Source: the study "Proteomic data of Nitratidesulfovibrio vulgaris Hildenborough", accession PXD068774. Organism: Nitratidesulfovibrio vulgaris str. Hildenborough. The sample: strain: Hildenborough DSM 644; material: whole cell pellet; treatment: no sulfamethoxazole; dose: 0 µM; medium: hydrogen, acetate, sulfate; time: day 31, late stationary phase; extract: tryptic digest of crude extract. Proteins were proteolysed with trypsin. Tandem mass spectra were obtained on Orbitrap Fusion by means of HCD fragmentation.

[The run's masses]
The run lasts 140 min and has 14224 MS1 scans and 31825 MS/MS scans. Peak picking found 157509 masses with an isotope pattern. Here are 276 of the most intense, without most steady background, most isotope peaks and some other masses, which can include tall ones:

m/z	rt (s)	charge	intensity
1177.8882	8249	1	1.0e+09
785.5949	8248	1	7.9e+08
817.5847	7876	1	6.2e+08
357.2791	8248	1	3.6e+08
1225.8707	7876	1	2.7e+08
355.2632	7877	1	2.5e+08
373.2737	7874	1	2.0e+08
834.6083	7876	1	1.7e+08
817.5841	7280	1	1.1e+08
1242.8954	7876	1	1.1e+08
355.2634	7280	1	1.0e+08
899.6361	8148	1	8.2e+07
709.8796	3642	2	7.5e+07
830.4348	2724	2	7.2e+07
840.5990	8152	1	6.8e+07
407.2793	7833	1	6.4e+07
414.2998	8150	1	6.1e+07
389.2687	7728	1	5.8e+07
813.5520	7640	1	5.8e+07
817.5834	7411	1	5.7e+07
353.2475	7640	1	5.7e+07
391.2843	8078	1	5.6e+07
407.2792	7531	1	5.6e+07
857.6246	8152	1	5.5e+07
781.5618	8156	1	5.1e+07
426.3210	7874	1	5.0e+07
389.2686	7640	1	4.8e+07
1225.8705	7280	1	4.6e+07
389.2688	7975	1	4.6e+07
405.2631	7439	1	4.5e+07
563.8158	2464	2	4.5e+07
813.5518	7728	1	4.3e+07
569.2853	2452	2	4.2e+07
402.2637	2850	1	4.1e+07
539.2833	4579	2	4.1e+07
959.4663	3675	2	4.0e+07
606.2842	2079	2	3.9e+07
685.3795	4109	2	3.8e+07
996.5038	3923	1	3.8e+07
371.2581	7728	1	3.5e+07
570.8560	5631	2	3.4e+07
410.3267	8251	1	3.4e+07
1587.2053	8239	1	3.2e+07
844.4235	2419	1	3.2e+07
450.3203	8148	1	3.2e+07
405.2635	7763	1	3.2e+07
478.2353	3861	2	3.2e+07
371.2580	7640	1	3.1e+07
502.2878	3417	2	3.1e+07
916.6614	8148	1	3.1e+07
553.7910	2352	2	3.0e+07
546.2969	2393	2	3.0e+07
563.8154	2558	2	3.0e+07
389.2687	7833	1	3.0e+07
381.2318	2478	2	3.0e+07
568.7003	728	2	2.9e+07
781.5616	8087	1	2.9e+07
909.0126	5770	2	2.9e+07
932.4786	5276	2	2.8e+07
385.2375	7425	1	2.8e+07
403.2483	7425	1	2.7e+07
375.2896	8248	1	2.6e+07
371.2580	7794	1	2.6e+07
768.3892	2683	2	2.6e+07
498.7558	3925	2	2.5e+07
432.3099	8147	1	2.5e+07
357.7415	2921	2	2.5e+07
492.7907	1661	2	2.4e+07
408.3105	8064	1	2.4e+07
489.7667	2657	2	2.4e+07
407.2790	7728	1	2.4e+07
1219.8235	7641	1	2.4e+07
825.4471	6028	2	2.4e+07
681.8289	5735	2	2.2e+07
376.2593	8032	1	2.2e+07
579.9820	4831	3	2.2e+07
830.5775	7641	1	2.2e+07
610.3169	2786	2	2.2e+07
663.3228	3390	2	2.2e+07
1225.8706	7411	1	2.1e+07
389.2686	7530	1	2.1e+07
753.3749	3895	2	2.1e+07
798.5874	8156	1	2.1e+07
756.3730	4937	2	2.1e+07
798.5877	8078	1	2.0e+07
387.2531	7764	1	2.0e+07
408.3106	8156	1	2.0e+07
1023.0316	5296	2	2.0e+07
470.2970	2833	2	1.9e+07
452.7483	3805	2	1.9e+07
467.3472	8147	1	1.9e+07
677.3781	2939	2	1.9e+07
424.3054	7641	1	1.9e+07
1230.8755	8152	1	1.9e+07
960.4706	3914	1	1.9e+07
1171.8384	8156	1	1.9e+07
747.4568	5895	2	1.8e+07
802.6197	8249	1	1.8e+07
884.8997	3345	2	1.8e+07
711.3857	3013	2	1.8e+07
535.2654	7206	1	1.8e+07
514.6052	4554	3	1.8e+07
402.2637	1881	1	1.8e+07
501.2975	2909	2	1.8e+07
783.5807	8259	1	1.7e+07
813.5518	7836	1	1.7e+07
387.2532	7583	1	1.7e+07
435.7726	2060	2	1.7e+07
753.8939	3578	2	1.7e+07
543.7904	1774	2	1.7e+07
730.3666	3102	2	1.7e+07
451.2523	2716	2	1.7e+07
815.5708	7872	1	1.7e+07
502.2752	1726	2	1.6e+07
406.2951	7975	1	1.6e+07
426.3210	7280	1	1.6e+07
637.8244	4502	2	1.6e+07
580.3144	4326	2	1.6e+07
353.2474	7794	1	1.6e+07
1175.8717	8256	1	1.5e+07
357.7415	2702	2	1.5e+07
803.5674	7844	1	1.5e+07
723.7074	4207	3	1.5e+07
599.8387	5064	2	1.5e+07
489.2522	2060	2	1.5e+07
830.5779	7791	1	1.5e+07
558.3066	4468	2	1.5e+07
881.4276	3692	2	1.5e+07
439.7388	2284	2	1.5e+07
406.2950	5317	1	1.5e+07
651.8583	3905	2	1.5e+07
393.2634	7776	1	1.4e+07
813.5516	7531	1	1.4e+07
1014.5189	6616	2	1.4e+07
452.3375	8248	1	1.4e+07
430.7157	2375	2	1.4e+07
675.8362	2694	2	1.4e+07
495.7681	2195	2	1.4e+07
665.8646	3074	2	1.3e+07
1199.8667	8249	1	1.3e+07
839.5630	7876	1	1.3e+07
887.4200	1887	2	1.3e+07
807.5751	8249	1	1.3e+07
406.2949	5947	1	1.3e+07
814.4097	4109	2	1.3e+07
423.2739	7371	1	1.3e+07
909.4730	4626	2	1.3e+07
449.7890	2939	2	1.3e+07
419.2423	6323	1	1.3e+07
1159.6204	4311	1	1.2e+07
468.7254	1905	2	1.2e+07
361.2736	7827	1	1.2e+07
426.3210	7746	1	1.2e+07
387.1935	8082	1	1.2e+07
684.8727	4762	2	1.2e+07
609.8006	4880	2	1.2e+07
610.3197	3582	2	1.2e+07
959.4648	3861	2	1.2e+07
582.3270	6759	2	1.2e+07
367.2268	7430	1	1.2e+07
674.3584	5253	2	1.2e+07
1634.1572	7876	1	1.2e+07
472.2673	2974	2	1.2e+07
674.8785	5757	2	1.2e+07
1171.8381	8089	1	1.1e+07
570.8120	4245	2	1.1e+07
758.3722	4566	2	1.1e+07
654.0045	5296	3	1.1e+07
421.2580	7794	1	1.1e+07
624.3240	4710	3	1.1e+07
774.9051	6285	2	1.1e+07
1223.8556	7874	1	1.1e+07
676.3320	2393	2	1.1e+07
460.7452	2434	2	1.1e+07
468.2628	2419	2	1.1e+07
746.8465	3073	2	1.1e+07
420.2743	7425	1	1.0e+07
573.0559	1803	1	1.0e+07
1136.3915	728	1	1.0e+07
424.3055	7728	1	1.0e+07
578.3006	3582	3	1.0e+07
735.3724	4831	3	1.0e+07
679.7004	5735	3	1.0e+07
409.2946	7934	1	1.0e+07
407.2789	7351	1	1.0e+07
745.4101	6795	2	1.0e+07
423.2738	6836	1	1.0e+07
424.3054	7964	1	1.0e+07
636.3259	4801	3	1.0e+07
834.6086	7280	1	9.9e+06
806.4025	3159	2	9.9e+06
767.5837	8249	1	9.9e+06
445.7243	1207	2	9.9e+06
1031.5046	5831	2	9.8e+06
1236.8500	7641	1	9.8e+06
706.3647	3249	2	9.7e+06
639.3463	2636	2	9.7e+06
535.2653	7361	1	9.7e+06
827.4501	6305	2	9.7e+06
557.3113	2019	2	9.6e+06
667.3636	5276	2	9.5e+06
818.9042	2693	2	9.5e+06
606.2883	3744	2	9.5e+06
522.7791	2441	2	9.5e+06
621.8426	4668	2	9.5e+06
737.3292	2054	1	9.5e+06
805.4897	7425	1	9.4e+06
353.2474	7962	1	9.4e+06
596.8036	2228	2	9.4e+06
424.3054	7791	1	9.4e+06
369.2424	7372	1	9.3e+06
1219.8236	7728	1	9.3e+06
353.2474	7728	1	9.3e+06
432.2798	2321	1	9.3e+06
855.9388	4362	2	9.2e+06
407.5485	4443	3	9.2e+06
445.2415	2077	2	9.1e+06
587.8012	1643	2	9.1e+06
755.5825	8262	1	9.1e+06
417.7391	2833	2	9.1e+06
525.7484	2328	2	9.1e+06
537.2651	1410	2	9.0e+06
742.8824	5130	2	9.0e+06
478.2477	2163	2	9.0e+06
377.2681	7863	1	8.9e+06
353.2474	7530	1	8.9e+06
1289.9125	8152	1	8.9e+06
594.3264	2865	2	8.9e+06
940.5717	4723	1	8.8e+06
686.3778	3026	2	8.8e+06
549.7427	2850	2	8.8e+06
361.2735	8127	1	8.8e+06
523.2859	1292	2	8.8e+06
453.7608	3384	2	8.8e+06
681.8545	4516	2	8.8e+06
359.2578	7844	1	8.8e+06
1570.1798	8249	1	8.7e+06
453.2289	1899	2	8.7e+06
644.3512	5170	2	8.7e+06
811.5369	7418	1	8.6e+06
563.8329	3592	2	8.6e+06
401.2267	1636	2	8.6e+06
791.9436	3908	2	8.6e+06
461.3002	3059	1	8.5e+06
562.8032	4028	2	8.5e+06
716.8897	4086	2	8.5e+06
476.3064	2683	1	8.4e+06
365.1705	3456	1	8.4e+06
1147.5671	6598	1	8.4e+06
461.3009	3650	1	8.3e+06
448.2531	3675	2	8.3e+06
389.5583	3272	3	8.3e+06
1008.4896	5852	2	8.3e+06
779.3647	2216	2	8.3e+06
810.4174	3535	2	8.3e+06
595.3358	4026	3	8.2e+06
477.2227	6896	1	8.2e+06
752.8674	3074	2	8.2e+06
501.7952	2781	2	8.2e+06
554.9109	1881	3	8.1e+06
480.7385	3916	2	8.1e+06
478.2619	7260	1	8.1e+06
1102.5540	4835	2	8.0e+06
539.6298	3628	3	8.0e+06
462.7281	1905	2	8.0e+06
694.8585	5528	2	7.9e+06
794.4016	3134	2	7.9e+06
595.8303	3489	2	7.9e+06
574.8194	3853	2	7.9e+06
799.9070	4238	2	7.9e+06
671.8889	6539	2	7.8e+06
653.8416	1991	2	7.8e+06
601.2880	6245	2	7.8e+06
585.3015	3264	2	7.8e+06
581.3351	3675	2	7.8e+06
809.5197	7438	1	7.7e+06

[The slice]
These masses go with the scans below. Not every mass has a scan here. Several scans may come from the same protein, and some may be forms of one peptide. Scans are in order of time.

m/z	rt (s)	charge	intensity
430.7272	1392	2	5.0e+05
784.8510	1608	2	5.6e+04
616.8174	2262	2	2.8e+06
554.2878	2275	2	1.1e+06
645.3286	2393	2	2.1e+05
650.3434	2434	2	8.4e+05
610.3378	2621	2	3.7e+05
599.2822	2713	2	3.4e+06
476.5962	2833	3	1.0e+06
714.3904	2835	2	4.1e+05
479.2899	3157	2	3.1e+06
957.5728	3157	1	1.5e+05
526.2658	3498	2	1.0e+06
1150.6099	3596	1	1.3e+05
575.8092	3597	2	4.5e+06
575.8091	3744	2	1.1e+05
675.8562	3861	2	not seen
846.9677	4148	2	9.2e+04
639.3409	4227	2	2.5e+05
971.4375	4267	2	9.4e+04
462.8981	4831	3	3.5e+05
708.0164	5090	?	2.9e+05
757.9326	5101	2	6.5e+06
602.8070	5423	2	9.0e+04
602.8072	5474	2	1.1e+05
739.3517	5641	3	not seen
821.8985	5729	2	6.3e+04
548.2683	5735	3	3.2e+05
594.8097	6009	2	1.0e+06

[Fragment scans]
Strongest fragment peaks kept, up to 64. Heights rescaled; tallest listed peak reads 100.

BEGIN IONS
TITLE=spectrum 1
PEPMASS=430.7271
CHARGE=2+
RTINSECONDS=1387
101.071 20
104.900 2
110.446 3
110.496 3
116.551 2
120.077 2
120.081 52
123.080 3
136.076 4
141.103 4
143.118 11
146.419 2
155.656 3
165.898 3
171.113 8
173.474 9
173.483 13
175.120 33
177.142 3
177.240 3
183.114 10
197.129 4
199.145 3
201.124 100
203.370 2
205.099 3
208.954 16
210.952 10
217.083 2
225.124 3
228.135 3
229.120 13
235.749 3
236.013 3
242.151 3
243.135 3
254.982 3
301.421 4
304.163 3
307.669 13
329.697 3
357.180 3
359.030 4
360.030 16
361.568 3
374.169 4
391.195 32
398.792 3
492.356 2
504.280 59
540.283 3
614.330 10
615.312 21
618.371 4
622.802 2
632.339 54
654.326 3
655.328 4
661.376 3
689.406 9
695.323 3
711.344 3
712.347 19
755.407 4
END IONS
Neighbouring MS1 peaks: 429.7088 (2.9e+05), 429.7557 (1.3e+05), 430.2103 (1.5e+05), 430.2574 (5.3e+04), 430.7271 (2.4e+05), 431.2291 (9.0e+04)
Peaks accounted for: 175.120 -> y1 +R; 304.163 -> y2 +E; 391.195 -> y3 +S; 504.280 -> y4 +L; 632.339 -> y5 +Q; 229.120 -> b2 +DL; 357.180 -> b3 +Q; 374.169 -> y3-NH3; 614.330 -> y5-H2O; 615.312 -> y5-NH3; 307.669 -> y5-H2O²⁺; 201.124 -> a2; 217.083 -> internal SE; 242.151 -> internal LQ; 101.071 -> imm(Q)
Top candidate: DLQLSER - 99%

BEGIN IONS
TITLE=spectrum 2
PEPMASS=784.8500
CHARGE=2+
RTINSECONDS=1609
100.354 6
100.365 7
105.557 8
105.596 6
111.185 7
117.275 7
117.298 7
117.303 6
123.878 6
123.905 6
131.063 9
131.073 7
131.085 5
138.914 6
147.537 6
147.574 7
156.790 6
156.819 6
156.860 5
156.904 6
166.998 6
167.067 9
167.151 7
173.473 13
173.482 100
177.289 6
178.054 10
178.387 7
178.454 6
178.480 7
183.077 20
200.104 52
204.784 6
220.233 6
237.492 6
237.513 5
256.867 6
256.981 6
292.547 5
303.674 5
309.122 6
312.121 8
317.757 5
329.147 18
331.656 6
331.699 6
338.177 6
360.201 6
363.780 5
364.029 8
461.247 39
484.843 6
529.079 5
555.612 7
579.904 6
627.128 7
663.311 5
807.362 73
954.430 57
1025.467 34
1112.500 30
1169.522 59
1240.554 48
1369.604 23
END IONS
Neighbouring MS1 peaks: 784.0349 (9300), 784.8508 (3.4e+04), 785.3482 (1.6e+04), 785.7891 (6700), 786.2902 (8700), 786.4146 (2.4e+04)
Peaks accounted for: 360.201 -> y4; 461.247 -> y5 +T; 663.311 -> y7 +SD; 807.362 -> y9 +GS; 954.430 -> y10 +F; 1025.467 -> y11 +A; 1112.500 -> y12 +S; 1169.522 -> y13 +G; 1240.554 -> y14 +A; 1369.604 -> y15 +E; 200.104 -> b2 +AQ; 329.147 -> b3 +E; 183.077 -> b2-NH3; 312.121 -> b3-NH3
Top candidate: AQEAGSAFGSSDTGAGR - 99%

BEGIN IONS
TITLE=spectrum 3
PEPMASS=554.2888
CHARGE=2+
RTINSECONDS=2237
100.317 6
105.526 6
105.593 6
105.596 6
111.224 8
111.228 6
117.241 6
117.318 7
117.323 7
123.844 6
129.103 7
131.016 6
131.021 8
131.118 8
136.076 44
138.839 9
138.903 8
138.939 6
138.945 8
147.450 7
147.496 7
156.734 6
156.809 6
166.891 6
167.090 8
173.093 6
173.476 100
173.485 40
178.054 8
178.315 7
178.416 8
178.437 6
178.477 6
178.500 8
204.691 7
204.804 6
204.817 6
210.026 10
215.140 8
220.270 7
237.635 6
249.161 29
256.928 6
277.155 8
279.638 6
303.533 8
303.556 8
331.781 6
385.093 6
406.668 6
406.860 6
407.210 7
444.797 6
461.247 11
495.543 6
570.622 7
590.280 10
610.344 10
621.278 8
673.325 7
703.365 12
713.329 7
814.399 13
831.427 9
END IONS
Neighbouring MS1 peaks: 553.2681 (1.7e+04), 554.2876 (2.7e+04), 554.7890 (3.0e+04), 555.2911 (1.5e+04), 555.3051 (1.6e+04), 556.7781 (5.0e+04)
Peaks accounted for: 590.280 -> y5; 703.365 -> y6 +L; 831.427 -> y7 +Q; 277.155 -> b2 +LY; 129.103 -> y1-H2O; 814.399 -> y7-NH3; 407.210 -> y7-H2O²⁺; 249.161 -> a2; 136.076 -> imm(Y)
Top candidate: LYQLEQEGK - 90%

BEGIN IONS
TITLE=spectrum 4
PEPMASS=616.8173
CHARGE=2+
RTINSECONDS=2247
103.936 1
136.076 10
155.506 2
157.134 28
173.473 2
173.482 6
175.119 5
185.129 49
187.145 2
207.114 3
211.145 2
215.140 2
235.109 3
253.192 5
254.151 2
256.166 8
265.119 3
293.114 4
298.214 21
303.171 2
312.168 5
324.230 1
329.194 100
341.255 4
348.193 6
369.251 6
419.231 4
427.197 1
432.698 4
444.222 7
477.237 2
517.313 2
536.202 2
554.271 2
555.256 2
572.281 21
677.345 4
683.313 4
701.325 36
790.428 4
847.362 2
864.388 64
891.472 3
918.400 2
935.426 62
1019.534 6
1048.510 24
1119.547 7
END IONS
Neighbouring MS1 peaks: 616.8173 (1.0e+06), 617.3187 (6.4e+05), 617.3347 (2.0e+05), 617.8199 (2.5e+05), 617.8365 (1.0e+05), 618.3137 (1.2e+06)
Peaks accounted for: 175.119 -> y1 +R; 329.194 -> y3 +PG; 444.222 -> y4 +D; 572.281 -> y5 +Q; 701.325 -> y6 +E; 864.388 -> y7 +Y; 432.698 -> y7²⁺; 935.426 -> y8 +A; 1048.510 -> y9 +L; 1119.547 -> y10 +A; 185.129 -> b2 +LA; 298.214 -> b3 +L; 369.251 -> b4 +A; 312.168 -> y3-NH3; 427.197 -> y4-NH3; 554.271 -> y5-H2O; 555.256 -> y5-NH3; 683.313 -> y6-H2O; 847.362 -> y7-NH3; 918.400 -> y8-NH3; 157.134 -> a2; 341.255 -> a4; 207.114 -> internal AY-CO; 235.109 -> internal AY; 256.166 -> internal ALA; 265.119 -> internal YE-CO; 293.114 -> internal YE; 348.193 -> internal LAY; 419.231 -> internal ALAY; 477.237 -> internal LAYE; 536.202 -> internal YEQD; 136.076 -> imm(Y)
Top candidate: LALAYEQDPGR - 99%

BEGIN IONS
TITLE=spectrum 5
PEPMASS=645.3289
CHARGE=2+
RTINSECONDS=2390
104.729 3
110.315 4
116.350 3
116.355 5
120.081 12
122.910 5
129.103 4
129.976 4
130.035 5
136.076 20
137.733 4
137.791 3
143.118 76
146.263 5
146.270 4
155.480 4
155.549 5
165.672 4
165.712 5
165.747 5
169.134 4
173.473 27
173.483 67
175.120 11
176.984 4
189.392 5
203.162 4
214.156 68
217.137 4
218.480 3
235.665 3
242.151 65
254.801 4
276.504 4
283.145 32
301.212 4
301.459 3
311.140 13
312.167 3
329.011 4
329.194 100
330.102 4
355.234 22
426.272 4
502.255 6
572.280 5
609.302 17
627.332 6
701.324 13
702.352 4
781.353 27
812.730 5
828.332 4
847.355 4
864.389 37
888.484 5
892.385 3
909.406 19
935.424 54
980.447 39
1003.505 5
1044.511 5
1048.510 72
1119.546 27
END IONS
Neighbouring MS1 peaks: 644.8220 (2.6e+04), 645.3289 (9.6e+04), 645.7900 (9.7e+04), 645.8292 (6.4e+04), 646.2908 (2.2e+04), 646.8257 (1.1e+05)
Compared with scan 4, this peptide measures about 57.02 Da heavier. The peaks in common include that scan's y1, y3, y5, y6, y7, y8, y9 and y10. Moved by the same mass: that scan's b2 to 242.151, b3 to 355.234, b4 to 426.272.
Peaks accounted for: 175.120 -> y1 +R; 329.194 -> y3 +PG; 572.280 -> y5 +QD; 701.324 -> y6 +E; 864.389 -> y7 +Y; 935.424 -> y8 +A; 1048.510 -> y9 +L; 1119.546 -> y10 +A; 242.151 -> b2 +(+57.02)-LA; 355.234 -> b3 +L; 426.272 -> b4 +A; 312.167 -> y3-NH3; 847.355 -> y7-NH3; 143.118 -> a1; 214.156 -> a2; 136.076 -> imm(Y)
Top candidate: (+57.02)-LALAYEQDPGR - 80%; else none of these - 20%

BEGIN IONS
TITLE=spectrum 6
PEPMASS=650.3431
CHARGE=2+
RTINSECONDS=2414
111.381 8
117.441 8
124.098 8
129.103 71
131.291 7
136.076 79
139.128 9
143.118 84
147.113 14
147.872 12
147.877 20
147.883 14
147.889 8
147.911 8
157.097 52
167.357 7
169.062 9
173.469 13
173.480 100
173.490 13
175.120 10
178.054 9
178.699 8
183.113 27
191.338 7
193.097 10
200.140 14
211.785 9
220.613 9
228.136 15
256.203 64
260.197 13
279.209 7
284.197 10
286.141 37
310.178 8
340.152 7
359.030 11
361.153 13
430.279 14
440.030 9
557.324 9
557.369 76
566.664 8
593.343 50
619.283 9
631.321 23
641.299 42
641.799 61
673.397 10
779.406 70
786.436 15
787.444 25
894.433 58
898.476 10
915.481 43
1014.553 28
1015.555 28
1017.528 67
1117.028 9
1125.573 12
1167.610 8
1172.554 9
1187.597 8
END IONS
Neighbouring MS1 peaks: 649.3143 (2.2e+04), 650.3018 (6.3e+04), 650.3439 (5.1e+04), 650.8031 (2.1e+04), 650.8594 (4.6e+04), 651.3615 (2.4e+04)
Peaks accounted for: 147.113 -> y1 +K; 260.197 -> y2 +L; 557.369 -> y5 +PSL; 786.436 -> y7 +ND; 915.481 -> y8 +E; 1014.553 -> y9 +V; 157.097 -> b2 +GV; 286.141 -> b3 +E; 1125.573 -> y10-H2O; 129.103 -> a2; 1015.555 -> y9 iso1
Top candidate: GVEVENDPSLLK - 99%
Further peaks fit a co-eluting peptide: QGGYDGEYGVVR, charge 2, m/z 650.30; its peaks: 175.120 -> y1; 430.279 -> y4; 593.343 -> y5; 779.406 -> y7; 894.433 -> y8

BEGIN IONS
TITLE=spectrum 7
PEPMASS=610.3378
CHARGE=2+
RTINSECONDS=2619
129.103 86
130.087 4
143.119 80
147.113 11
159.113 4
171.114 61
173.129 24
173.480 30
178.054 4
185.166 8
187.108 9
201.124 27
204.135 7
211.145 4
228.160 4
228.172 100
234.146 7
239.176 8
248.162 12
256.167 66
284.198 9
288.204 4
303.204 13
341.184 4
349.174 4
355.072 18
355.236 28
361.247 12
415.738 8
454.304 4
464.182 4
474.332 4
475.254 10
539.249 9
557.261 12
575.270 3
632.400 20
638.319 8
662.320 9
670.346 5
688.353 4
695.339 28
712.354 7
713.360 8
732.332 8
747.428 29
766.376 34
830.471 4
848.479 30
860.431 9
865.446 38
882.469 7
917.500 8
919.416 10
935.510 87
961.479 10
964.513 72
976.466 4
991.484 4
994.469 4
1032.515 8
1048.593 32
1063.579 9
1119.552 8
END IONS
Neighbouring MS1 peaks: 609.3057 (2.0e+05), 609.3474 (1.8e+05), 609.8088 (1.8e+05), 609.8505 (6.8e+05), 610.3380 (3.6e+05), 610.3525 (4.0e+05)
Peaks accounted for: 147.113 -> y1 +K; 204.135 -> y2 +G; 303.204 -> y3 +V; 475.254 -> y5 +GD; 638.319 -> y6 +Y; 695.339 -> y7 +G; 766.376 -> y8 +A; 865.446 -> y9 +V; 964.513 -> y10 +V; 1063.579 -> y11 +V; 256.167 -> b2 +(+57.02)-VV; 355.236 -> b3 +V; 454.304 -> b4 +V; 130.087 -> y1-NH3; 187.108 -> y2-NH3; 129.103 -> a1; 228.172 -> a2; 143.119 -> internal VA-CO; 171.114 -> internal VA
Top candidate: (+57.02)-VVVVAGYGDVGK - 80%; else none of these - 20%

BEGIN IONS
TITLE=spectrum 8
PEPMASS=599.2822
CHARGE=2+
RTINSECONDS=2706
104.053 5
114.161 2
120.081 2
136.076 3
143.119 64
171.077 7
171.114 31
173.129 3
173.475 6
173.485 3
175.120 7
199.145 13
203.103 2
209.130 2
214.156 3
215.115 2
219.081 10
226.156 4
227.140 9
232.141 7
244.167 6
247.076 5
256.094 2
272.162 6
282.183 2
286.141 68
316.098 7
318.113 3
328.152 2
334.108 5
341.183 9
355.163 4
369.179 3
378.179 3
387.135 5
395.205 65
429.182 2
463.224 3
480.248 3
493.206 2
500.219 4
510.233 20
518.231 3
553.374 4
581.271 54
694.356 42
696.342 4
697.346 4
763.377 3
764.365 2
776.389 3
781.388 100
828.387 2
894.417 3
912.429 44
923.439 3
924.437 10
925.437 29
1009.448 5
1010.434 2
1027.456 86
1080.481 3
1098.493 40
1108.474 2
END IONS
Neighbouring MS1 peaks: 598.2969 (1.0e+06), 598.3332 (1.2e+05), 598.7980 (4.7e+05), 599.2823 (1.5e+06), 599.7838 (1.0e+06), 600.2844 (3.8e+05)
Peaks accounted for: 175.120 -> y1 +R; 232.141 -> y2 +G; 395.205 -> y3 +Y; 510.233 -> y4 +D; 581.271 -> y5 +A; 694.356 -> y6 +L; 781.388 -> y7 +S; 912.429 -> y8 +M; 1027.456 -> y9 +D; 1098.493 -> y10 +A; 171.114 -> b2 +VA; 286.141 -> b3 +D; 215.115 -> y2-NH3; 378.179 -> y3-NH3; 493.206 -> y4-NH3; 763.377 -> y7-H2O; 764.365 -> y7-NH3; 894.417 -> y8-H2O; 1009.448 -> y9-H2O; 1010.434 -> y9-NH3; 1080.481 -> y10-H2O; 143.119 -> a2; 219.081 -> internal MS; 247.076 -> internal DM; 272.162 -> internal SLA; 316.098 -> internal DMS-H2O; 318.113 -> internal ADM; 334.108 -> internal DMS; 463.224 -> internal LADY; 104.053 -> imm(M); 136.076 -> imm(Y)
Top candidate: VADMSLADYGR - 99%

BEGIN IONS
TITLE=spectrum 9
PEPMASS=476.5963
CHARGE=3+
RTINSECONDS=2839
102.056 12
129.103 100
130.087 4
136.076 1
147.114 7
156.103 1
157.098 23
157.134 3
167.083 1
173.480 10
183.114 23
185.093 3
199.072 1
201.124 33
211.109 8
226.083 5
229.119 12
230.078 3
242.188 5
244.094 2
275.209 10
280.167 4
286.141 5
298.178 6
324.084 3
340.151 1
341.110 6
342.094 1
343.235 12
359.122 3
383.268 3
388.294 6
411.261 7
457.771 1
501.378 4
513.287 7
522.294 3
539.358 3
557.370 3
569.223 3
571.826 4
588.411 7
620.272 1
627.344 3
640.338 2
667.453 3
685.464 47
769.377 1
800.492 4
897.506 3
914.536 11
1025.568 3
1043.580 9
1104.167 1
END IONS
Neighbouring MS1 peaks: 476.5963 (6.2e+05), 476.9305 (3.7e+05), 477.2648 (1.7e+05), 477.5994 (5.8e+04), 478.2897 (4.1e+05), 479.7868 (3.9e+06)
Against scan 6, this peptide measures about 128.10 Da heavier. Recurring here: scan 6's b2, b3 and y1. Shifted by that mass: that scan's y2 to 388.294 (y3 here), y5 to 685.464 (y6 here), y7 to 914.536 (y8 here), y8 to 1043.580 (y9 here).
Peaks accounted for: 147.114 -> y1 +K; 275.209 -> y2 +K; 388.294 -> y3 +L; 501.378 -> y4 +L; 588.411 -> y5 +S; 685.464 -> y6 +P; 343.235 -> y6²⁺; 800.492 -> y7 +D; 914.536 -> y8 +N; 457.771 -> y8²⁺; 1043.580 -> y9 +E; 522.294 -> y9²⁺; 571.826 -> y10²⁺ +V; 157.098 -> b2 +GV; 286.141 -> b3 +E; 130.087 -> y1-NH3; 667.453 -> y6-H2O; 897.506 -> y8-NH3; 1025.568 -> y9-H2O; 513.287 -> y9-H2O²⁺; 627.344 -> y11-H2O²⁺; 129.103 -> a2; 167.083 -> internal PS-H2O; 183.114 -> internal SL-H2O; 185.093 -> internal PS; 201.124 -> internal SL; 211.109 -> internal VE-H2O; 226.083 -> internal EN-H2O; 229.119 -> internal VE; 230.078 -> internal ND; 242.188 -> internal LK; 244.094 -> internal EN; 280.167 -> internal PSL-H2O; 298.178 -> internal PSL; 341.110 -> internal END-H2O; 359.122 -> internal END; 411.261 -> internal PSLL; 539.358 -> internal PSLLK; 102.056 -> imm(E)
Top candidate: GVEVENDPSLLKK - 99%

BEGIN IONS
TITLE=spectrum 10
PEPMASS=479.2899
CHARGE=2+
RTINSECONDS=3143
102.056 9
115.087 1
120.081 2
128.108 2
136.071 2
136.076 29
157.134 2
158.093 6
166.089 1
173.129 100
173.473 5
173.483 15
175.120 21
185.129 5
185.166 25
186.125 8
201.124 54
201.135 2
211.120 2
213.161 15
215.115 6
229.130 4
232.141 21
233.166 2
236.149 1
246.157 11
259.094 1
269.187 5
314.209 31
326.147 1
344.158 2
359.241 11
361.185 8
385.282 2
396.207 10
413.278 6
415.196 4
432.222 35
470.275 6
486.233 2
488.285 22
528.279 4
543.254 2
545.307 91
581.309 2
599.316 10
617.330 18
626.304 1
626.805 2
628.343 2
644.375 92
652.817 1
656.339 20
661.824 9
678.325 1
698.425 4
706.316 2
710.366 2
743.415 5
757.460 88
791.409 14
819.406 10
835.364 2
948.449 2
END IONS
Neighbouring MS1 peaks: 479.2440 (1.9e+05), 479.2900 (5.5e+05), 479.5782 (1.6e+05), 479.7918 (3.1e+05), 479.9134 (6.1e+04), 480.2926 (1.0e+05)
Peaks accounted for: 175.120 -> y1 +R; 232.141 -> y2 +G; 361.185 -> y3 +E; 432.222 -> y4 +A; 545.307 -> y5 +L; 644.375 -> y6 +V; 757.460 -> y7 +I; 201.124 -> b2 +SI; 314.209 -> b3 +I; 413.278 -> b4 +V; 158.093 -> y1-NH3; 215.115 -> y2-NH3; 344.158 -> y3-NH3; 415.196 -> y4-NH3; 528.279 -> y5-NH3; 173.129 -> a2; 385.282 -> a4; 185.166 -> internal IV-CO; 213.161 -> internal IV; 102.056 -> imm(E)
Top candidate: SIIVLAEGR - 99%
Further peaks fit a co-eluting peptide: IAREEGYEEIAR, charge 3, m/z 479.24; its peaks: 185.129 -> b2; 246.157 -> y2; 359.241 -> y3; 470.275 -> b4; 488.285 -> y4; 599.316 -> b5; 617.330 -> y5; 656.339 -> b6; 819.406 -> b7; 948.449 -> b8

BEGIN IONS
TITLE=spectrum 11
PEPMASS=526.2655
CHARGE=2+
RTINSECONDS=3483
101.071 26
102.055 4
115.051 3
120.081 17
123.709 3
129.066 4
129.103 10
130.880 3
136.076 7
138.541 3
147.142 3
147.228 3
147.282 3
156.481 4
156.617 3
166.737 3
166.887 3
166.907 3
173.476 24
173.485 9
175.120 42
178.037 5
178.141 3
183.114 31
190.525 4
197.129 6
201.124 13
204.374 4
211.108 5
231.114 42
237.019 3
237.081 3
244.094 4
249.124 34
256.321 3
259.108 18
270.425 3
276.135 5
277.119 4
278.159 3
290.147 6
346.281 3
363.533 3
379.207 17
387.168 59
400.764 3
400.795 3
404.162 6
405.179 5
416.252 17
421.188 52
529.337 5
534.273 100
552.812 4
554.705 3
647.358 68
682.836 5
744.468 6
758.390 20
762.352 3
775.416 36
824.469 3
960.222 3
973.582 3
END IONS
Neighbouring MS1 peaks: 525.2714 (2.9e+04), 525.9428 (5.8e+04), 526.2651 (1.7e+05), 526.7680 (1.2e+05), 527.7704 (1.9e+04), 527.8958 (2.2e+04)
Peaks accounted for: 175.120 -> y1 +R; 290.147 -> y2 +D; 421.188 -> y3 +M; 534.273 -> y4 +I; 647.358 -> y5 +I; 775.416 -> y6 +Q; 277.119 -> b2 +EF; 405.179 -> b3 +Q; 404.162 -> y3-NH3; 758.390 -> y6-NH3; 379.207 -> y6-H2O²⁺; 259.108 -> b2-H2O; 387.168 -> b3-H2O; 102.055 -> a1; 249.124 -> a2; 276.135 -> internal FQ; 101.071 -> imm(Q); 120.081 -> imm(F)
Top candidate: EFQIIMDR - 99%

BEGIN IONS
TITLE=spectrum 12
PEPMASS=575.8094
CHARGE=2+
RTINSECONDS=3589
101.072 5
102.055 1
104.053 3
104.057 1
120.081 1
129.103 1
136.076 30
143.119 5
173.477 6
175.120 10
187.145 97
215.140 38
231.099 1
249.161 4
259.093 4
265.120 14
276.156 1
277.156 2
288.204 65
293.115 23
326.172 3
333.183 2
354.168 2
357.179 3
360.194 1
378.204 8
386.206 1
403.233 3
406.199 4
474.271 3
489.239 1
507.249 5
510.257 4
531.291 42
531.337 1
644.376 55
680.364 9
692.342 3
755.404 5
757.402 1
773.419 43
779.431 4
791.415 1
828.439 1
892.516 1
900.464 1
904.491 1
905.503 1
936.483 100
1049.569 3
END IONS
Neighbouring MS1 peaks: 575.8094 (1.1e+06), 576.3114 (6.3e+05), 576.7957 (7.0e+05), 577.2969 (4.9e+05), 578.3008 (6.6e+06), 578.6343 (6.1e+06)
Peaks accounted for: 175.120 -> y1 +R; 288.204 -> y2 +I; 403.233 -> y3 +D; 474.271 -> y4 +A; 531.291 -> y5 +G; 644.376 -> y6 +L; 773.419 -> y7 +E; 936.483 -> y8 +Y; 1049.569 -> y9 +L; 215.140 -> b2 +TL; 378.204 -> b3 +Y; 507.249 -> b4 +E; 386.206 -> y3-NH3; 755.404 -> y7-H2O; 360.194 -> b3-H2O; 489.239 -> b4-H2O; 187.145 -> a2; 249.161 -> internal LY-CO; 265.120 -> internal YE-CO; 277.156 -> internal LY; 293.115 -> internal YE; 357.179 -> internal LGAD; 406.199 -> internal LYE; 102.055 -> imm(E); 136.076 -> imm(Y)
Top candidate: TLYELGADIR - 99%

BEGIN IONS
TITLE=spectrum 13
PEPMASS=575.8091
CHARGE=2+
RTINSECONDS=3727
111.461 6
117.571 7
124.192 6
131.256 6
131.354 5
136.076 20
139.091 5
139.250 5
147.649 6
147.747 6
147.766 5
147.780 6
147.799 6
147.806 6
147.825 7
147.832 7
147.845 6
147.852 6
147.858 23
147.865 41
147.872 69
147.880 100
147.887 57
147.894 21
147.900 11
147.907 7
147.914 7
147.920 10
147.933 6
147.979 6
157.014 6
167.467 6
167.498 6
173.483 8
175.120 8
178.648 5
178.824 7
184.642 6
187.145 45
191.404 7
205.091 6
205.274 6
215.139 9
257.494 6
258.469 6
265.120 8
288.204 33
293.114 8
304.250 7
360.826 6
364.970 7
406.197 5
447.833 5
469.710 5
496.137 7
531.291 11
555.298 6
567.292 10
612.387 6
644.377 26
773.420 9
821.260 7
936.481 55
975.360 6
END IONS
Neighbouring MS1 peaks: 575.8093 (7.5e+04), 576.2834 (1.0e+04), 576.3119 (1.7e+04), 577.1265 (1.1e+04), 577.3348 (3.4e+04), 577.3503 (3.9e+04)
The same precursor as scan 12, but 2 min later. The peaks in common include that scan's b2, y1, y2, y5, y6, y7 and y8.
Peaks accounted for: 175.120 -> y1 +R; 288.204 -> y2 +I; 531.291 -> y5 +GAD; 644.377 -> y6 +L; 773.420 -> y7 +E; 936.481 -> y8 +Y; 215.139 -> b2 +TL; 187.145 -> a2; 567.292 -> prec-NH3²⁺; 406.197 -> internal LYE; 136.076 -> imm(Y)
Top candidate: TLYELGADIR - 99%

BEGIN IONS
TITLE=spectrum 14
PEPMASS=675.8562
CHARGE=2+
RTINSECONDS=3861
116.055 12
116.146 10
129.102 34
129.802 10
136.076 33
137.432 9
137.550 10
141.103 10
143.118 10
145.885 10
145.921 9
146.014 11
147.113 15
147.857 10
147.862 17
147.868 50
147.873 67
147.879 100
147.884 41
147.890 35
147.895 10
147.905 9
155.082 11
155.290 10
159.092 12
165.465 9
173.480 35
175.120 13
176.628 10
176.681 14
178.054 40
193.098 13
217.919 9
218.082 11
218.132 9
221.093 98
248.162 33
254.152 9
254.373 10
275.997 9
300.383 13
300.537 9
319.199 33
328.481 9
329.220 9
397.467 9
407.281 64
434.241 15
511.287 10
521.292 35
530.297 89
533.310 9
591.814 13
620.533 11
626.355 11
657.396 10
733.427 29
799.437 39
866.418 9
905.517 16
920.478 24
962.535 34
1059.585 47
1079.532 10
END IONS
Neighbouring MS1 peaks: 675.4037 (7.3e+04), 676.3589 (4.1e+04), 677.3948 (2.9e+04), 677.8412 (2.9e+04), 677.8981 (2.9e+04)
Peaks accounted for: 147.113 -> y1 +K; 248.162 -> y2 +T; 434.241 -> y3 +W; 533.310 -> y4 +V; 733.427 -> y6 +SI; 905.517 -> y8 +TA; 962.535 -> y9 +G; 1059.585 -> y10 +P; 530.297 -> y10²⁺; 221.093 -> b2 +YG; 129.102 -> y1-H2O; 521.292 -> y10-H2O²⁺; 193.098 -> a2; 136.076 -> imm(Y); 159.092 -> imm(W)
Top candidate: YGAPGTASIVWTK - 99%

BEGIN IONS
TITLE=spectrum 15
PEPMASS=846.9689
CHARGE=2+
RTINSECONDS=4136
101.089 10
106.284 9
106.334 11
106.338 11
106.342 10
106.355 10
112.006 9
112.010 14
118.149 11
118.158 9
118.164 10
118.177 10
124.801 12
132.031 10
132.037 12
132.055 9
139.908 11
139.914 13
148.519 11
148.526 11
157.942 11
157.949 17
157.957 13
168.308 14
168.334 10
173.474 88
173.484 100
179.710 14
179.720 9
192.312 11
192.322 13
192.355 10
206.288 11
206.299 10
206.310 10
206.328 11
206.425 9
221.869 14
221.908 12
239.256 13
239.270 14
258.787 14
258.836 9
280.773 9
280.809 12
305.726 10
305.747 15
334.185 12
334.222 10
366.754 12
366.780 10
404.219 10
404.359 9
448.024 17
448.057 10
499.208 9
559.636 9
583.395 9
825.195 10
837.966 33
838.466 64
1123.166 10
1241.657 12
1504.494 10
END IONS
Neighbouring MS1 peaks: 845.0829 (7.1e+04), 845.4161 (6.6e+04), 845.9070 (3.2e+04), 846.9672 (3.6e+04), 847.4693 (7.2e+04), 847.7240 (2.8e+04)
Peaks accounted for: 583.395 -> y5; 1241.657 -> y11; 837.966 -> prec-H2O²⁺; 838.466 -> prec-NH3²⁺
Top candidate: QPILNATEQDVIVPR - 60%; else none of these - 40%

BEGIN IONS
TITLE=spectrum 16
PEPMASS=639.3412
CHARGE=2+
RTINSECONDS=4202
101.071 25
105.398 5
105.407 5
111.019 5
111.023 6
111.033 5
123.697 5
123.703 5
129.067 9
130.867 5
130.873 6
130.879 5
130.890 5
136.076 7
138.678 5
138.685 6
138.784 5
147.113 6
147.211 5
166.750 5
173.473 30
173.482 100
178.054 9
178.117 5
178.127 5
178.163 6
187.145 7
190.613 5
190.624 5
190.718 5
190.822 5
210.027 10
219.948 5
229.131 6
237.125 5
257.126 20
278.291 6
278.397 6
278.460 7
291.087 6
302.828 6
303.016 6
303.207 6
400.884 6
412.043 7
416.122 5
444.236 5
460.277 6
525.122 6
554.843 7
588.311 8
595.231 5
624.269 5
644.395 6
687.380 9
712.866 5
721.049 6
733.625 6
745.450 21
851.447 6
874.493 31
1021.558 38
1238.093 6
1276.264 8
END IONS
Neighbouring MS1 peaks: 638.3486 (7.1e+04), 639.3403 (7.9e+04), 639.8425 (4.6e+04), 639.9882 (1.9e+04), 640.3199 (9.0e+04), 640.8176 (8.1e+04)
Peaks accounted for: 147.113 -> y1 +K; 460.277 -> y4 +DVV; 644.395 -> y6 +LA; 745.450 -> y7 +T; 874.493 -> y8 +E; 1021.558 -> y9 +F; 129.067 -> b2 +AG; 257.126 -> b3 +Q; 101.071 -> a2; 229.131 -> a3
Top candidate: AGQFETLADVVK - 99%

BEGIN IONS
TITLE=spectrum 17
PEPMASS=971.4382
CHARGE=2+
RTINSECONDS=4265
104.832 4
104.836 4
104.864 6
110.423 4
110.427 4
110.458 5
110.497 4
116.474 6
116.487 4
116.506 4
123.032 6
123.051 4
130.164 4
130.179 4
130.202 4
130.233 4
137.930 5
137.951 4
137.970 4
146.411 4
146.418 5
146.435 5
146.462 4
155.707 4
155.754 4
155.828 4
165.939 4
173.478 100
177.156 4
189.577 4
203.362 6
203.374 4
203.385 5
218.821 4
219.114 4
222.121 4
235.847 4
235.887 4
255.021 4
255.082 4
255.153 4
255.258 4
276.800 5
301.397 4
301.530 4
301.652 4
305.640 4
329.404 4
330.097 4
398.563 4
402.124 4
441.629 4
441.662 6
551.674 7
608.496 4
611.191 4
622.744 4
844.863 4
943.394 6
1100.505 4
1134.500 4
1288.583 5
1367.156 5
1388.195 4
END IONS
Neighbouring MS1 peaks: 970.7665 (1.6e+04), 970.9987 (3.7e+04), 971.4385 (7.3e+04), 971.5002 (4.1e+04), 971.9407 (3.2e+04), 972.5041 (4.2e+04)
Peaks accounted for: 1100.505 -> y9; 1288.583 -> y11 +ST; 219.114 -> b2 +FA
Top candidate: FAGYDVSTEYYINDAGR picked at isotope +1 - 45%; else none of these - 55%

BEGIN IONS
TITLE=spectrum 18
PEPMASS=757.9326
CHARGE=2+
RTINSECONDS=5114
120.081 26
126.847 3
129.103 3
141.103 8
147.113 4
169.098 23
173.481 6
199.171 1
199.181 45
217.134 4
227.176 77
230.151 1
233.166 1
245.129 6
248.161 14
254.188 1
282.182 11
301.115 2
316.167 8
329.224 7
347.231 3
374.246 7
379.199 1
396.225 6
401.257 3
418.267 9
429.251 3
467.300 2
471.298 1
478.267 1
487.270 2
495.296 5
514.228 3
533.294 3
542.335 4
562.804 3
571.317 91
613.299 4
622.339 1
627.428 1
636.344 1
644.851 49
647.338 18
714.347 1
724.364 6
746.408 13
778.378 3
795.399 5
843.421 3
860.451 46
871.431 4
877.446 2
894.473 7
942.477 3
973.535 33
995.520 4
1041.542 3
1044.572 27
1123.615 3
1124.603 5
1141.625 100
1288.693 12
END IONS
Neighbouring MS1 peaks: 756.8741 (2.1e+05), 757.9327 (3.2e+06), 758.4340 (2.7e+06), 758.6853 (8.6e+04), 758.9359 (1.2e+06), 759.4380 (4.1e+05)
Peaks accounted for: 147.113 -> y1 +K; 248.161 -> y2 +T; 347.231 -> y3 +V; 418.267 -> y4 +A; 533.294 -> y5 +D; 647.338 -> y6 +N; 746.408 -> y7 +V; 860.451 -> y8 +N; 973.535 -> y9 +I; 487.270 -> y9²⁺; 1044.572 -> y10 +A; 1141.625 -> y11 +P; 571.317 -> y11²⁺; 1288.693 -> y12 +F; 644.851 -> y12²⁺; 227.176 -> b2 +LL; 374.246 -> b3 +F; 471.298 -> b4 +P; 542.335 -> b5 +A; 129.103 -> y1-H2O; 230.151 -> y2-H2O; 329.224 -> y3-H2O; 843.421 -> y8-NH3; 478.267 -> y9-H2O²⁺; 1123.615 -> y11-H2O; 1124.603 -> y11-NH3; 562.804 -> y11-NH3²⁺; 636.344 -> y12-NH3²⁺; 199.181 -> a2; 141.103 -> internal PA-CO; 169.098 -> internal PA; 217.134 -> internal FP-CO; 245.129 -> internal FP; 282.182 -> internal PAI; 301.115 -> internal NDA; 316.167 -> internal FPA; 396.225 -> internal PAIN; 429.251 -> internal LFPA; 495.296 -> internal PAINV; 120.081 -> imm(F)
Top candidate: LLFPAINVNDAVTK - 99%

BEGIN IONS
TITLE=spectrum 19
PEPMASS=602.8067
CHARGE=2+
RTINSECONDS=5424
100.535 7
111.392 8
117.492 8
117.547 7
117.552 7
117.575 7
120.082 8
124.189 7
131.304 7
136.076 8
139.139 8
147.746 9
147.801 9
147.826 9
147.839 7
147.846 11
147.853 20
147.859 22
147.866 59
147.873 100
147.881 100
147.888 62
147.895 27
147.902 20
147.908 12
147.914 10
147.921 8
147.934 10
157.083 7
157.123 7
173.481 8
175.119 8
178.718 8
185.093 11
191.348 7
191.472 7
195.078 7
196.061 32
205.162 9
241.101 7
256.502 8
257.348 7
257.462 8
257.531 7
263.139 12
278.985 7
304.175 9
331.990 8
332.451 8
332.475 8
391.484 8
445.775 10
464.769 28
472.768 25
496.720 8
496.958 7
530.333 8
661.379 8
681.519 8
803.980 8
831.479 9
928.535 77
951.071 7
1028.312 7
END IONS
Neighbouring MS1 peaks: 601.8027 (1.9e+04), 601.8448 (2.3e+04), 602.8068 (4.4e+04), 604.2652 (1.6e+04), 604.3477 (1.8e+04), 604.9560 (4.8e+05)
Peaks accounted for: 175.119 -> y1 +R; 530.333 -> y4 +ELI; 661.379 -> y5 +M; 831.479 -> y7 +GL; 928.535 -> y8 +P; 464.769 -> y8²⁺
Top candidate: EM(+15.99)PGLMELIR - 90%

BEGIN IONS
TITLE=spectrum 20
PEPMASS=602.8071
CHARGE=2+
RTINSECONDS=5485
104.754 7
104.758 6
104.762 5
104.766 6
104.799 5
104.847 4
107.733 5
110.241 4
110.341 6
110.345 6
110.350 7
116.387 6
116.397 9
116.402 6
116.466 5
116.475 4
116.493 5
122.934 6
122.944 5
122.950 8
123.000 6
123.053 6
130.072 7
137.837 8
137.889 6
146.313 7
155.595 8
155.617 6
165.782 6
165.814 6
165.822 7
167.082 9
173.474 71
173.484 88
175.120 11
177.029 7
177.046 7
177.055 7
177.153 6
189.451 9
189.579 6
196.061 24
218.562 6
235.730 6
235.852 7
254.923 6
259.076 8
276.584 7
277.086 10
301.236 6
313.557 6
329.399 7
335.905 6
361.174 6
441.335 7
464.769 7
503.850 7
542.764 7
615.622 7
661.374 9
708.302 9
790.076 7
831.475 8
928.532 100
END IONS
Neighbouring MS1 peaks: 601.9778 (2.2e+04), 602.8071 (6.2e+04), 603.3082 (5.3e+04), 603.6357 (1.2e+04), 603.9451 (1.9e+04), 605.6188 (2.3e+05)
Same precursor as scan 19. Recurring here: scan 19's y1, y5, y7, y8 and y8²⁺.
Peaks accounted for: 175.120 -> y1 +R; 661.374 -> y5; 831.475 -> y7 +GL; 928.532 -> y8 +P; 464.769 -> y8²⁺; 277.086 -> b2 +EM(+15.99); 259.076 -> b2-H2O
Top candidate: EM(+15.99)PGLMELIR - 90%

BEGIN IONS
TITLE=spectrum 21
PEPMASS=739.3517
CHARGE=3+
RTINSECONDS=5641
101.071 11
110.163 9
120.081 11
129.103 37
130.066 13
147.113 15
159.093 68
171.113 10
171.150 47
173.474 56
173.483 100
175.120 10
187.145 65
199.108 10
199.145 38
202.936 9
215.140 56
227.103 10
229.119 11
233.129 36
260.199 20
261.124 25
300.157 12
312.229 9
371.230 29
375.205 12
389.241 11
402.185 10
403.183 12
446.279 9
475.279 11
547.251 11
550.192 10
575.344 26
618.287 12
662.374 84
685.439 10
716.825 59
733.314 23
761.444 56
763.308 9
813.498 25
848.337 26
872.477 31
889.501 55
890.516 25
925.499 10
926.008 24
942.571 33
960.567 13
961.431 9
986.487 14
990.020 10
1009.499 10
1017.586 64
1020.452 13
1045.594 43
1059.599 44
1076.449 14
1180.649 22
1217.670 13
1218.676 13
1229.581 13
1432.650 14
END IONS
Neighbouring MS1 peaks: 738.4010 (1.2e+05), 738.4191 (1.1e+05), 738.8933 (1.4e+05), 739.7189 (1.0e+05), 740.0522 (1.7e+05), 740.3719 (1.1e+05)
Peaks accounted for: 175.120 -> y1 +R; 547.251 -> y5; 618.287 -> y6 +A; 733.314 -> y7 +D; 848.337 -> y8 +D; 961.431 -> y9 +L; 1076.449 -> y10 +D; 1009.499 -> b9-H2O; 215.140 -> a2
Top candidate: ELMEKEPGLLDLDDAAGEDR - 90%

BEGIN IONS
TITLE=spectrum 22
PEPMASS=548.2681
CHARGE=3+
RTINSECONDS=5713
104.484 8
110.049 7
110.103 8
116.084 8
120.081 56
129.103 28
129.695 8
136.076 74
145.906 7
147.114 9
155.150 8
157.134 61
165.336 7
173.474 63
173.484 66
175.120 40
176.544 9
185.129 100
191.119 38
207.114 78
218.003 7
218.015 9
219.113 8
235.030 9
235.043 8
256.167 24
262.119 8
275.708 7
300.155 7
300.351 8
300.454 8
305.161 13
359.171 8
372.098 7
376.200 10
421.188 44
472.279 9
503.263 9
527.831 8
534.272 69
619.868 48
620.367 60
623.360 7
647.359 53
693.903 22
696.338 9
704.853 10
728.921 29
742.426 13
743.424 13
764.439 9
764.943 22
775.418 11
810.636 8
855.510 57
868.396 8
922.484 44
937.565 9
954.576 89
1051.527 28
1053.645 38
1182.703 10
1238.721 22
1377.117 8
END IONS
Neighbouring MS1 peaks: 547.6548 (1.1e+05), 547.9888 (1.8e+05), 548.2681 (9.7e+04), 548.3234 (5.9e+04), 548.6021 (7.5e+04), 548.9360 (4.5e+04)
Compared with scan 11, this peptide measures about 591.27 Da heavier. Shared peaks include that scan's y1, y3, y4, y5 and y6. Moved by the same mass: scan 11's b2 to 868.396 (b7 here).
Peaks accounted for: 175.120 -> y1 +R; 421.188 -> y3 +MD; 534.272 -> y4 +I; 647.359 -> y5 +I; 775.418 -> y6 +Q; 922.484 -> y7 +F; 1051.527 -> y8 +E; 704.853 -> y11²⁺ +DNK; 868.396 -> b7; 696.338 -> y11-NH3²⁺; 207.114 -> a2; 120.081 -> imm(F); 136.076 -> imm(Y)
Top candidate: AYDNKEFQIIMDR - 99%
Further peaks fit a co-eluting peptide: IAAFGGAVVLNRPLDK, charge 3, m/z 547.65; its peaks: 147.114 -> y1; 185.129 -> b2; 256.167 -> b3; 472.279 -> y4; 742.426 -> y6; 855.510 -> y7; 954.576 -> y8; 1053.645 -> y9; 1238.721 -> y12

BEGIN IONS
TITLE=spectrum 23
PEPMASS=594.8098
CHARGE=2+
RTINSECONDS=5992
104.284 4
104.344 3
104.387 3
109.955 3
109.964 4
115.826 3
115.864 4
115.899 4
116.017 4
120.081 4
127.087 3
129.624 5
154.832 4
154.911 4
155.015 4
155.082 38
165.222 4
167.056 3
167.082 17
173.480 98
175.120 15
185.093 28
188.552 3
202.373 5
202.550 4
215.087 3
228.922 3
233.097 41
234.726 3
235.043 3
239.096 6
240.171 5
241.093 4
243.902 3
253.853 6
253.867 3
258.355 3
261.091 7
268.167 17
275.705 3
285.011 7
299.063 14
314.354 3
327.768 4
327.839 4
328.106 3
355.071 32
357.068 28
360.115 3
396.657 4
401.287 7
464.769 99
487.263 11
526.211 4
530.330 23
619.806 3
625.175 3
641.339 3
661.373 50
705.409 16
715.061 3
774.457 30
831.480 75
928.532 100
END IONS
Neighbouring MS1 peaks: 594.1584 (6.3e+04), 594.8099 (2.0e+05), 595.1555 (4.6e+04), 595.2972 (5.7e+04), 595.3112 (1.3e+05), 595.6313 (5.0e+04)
Against scan 19, the neutral mass is about 15.99 Da lighter. Shared peaks include scan 19's y1, y4, y5, y7, y8 and y8²⁺.
Peaks accounted for: 175.120 -> y1 +R; 401.287 -> y3 +LI; 530.330 -> y4 +E; 661.373 -> y5 +M; 774.457 -> y6 +L; 831.480 -> y7 +G; 928.532 -> y8 +P; 464.769 -> y8²⁺; 261.091 -> b2 +EM; 233.097 -> a2; 127.087 -> internal PG-CO; 155.082 -> internal PG; 268.167 -> internal PGL; 487.263 -> internal LMEL; 641.339 -> internal PGLMEL
Top candidate: EMPGLMELIR - 99%

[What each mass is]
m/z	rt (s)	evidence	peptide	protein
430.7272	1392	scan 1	DLQLSER	ahcY
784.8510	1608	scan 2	AQEAGSAFGSSDTGAGR	argS
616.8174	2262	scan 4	LALAYEQDPGR	ahcY
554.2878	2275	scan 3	LYQLEQEGK	ahcY
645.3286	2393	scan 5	(+57.02)-LALAYEQDPGR (uncertain)	ahcY, if the peptide is right
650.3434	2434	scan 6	GVEVENDPSLLK	ahcY
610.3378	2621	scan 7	(+57.02)-VVVVAGYGDVGK (uncertain)	ahcY, if the peptide is right
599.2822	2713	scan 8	VADMSLADYGR	ahcY
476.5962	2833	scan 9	GVEVENDPSLLKK	ahcY
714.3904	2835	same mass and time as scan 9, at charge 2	GVEVENDPSLLKK	ahcY
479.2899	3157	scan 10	SIIVLAEGR	ahcY
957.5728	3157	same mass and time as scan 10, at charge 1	SIIVLAEGR	ahcY
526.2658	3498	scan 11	EFQIIMDR	ahcY
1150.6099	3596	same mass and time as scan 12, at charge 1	TLYELGADIR	ahcY
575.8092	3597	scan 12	TLYELGADIR	ahcY
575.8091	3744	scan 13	TLYELGADIR	ahcY
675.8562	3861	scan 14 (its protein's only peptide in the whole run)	YGAPGTASIVWTK	Flagellar biosynthesis protein FlhF, putative (Q726C2) (rests on one peptide)
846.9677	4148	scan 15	QPILNATEQDVIVPR (uncertain)	argS, if the peptide is right
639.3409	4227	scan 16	AGQFETLADVVK	argS
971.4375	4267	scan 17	FAGYDVSTEYYINDAGR picked at isotope +1 (only a guess)	argS, if the peptide is right
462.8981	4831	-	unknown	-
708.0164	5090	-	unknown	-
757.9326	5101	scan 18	LLFPAINVNDAVTK	ahcY
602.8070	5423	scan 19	EM(+15.99)PGLMELIR	ahcY
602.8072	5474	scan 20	EM(+15.99)PGLMELIR	ahcY
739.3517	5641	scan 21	ELMEKEPGLLDLDDAAGEDR	argS
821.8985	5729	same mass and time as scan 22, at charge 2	AYDNKEFQIIMDR	ahcY
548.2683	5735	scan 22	AYDNKEFQIIMDR	ahcY
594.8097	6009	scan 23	EMPGLMELIR	ahcY

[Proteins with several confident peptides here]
- Scans 1, 3, 4, 6, 8, 9, 10, 11, 12, 13, 18, 19, 20, 22 and 23: 12 peptides of Adenosylhomocysteinase (ahcY, Q72EH1). These scans cover residues 18-28, 30-46, 75-84, 153-189, 211-233 and 383-391 of its 479 residues. Scans 5 and 7 may belong here too.
- Scans 2, 16 and 21: 3 peptides of Arginine--tRNA ligase (argS, Q72CN5). These scans cover residues 100-116, 206-225 and 379-390 of its 551 residues. Scans 15 and 17 may belong here too.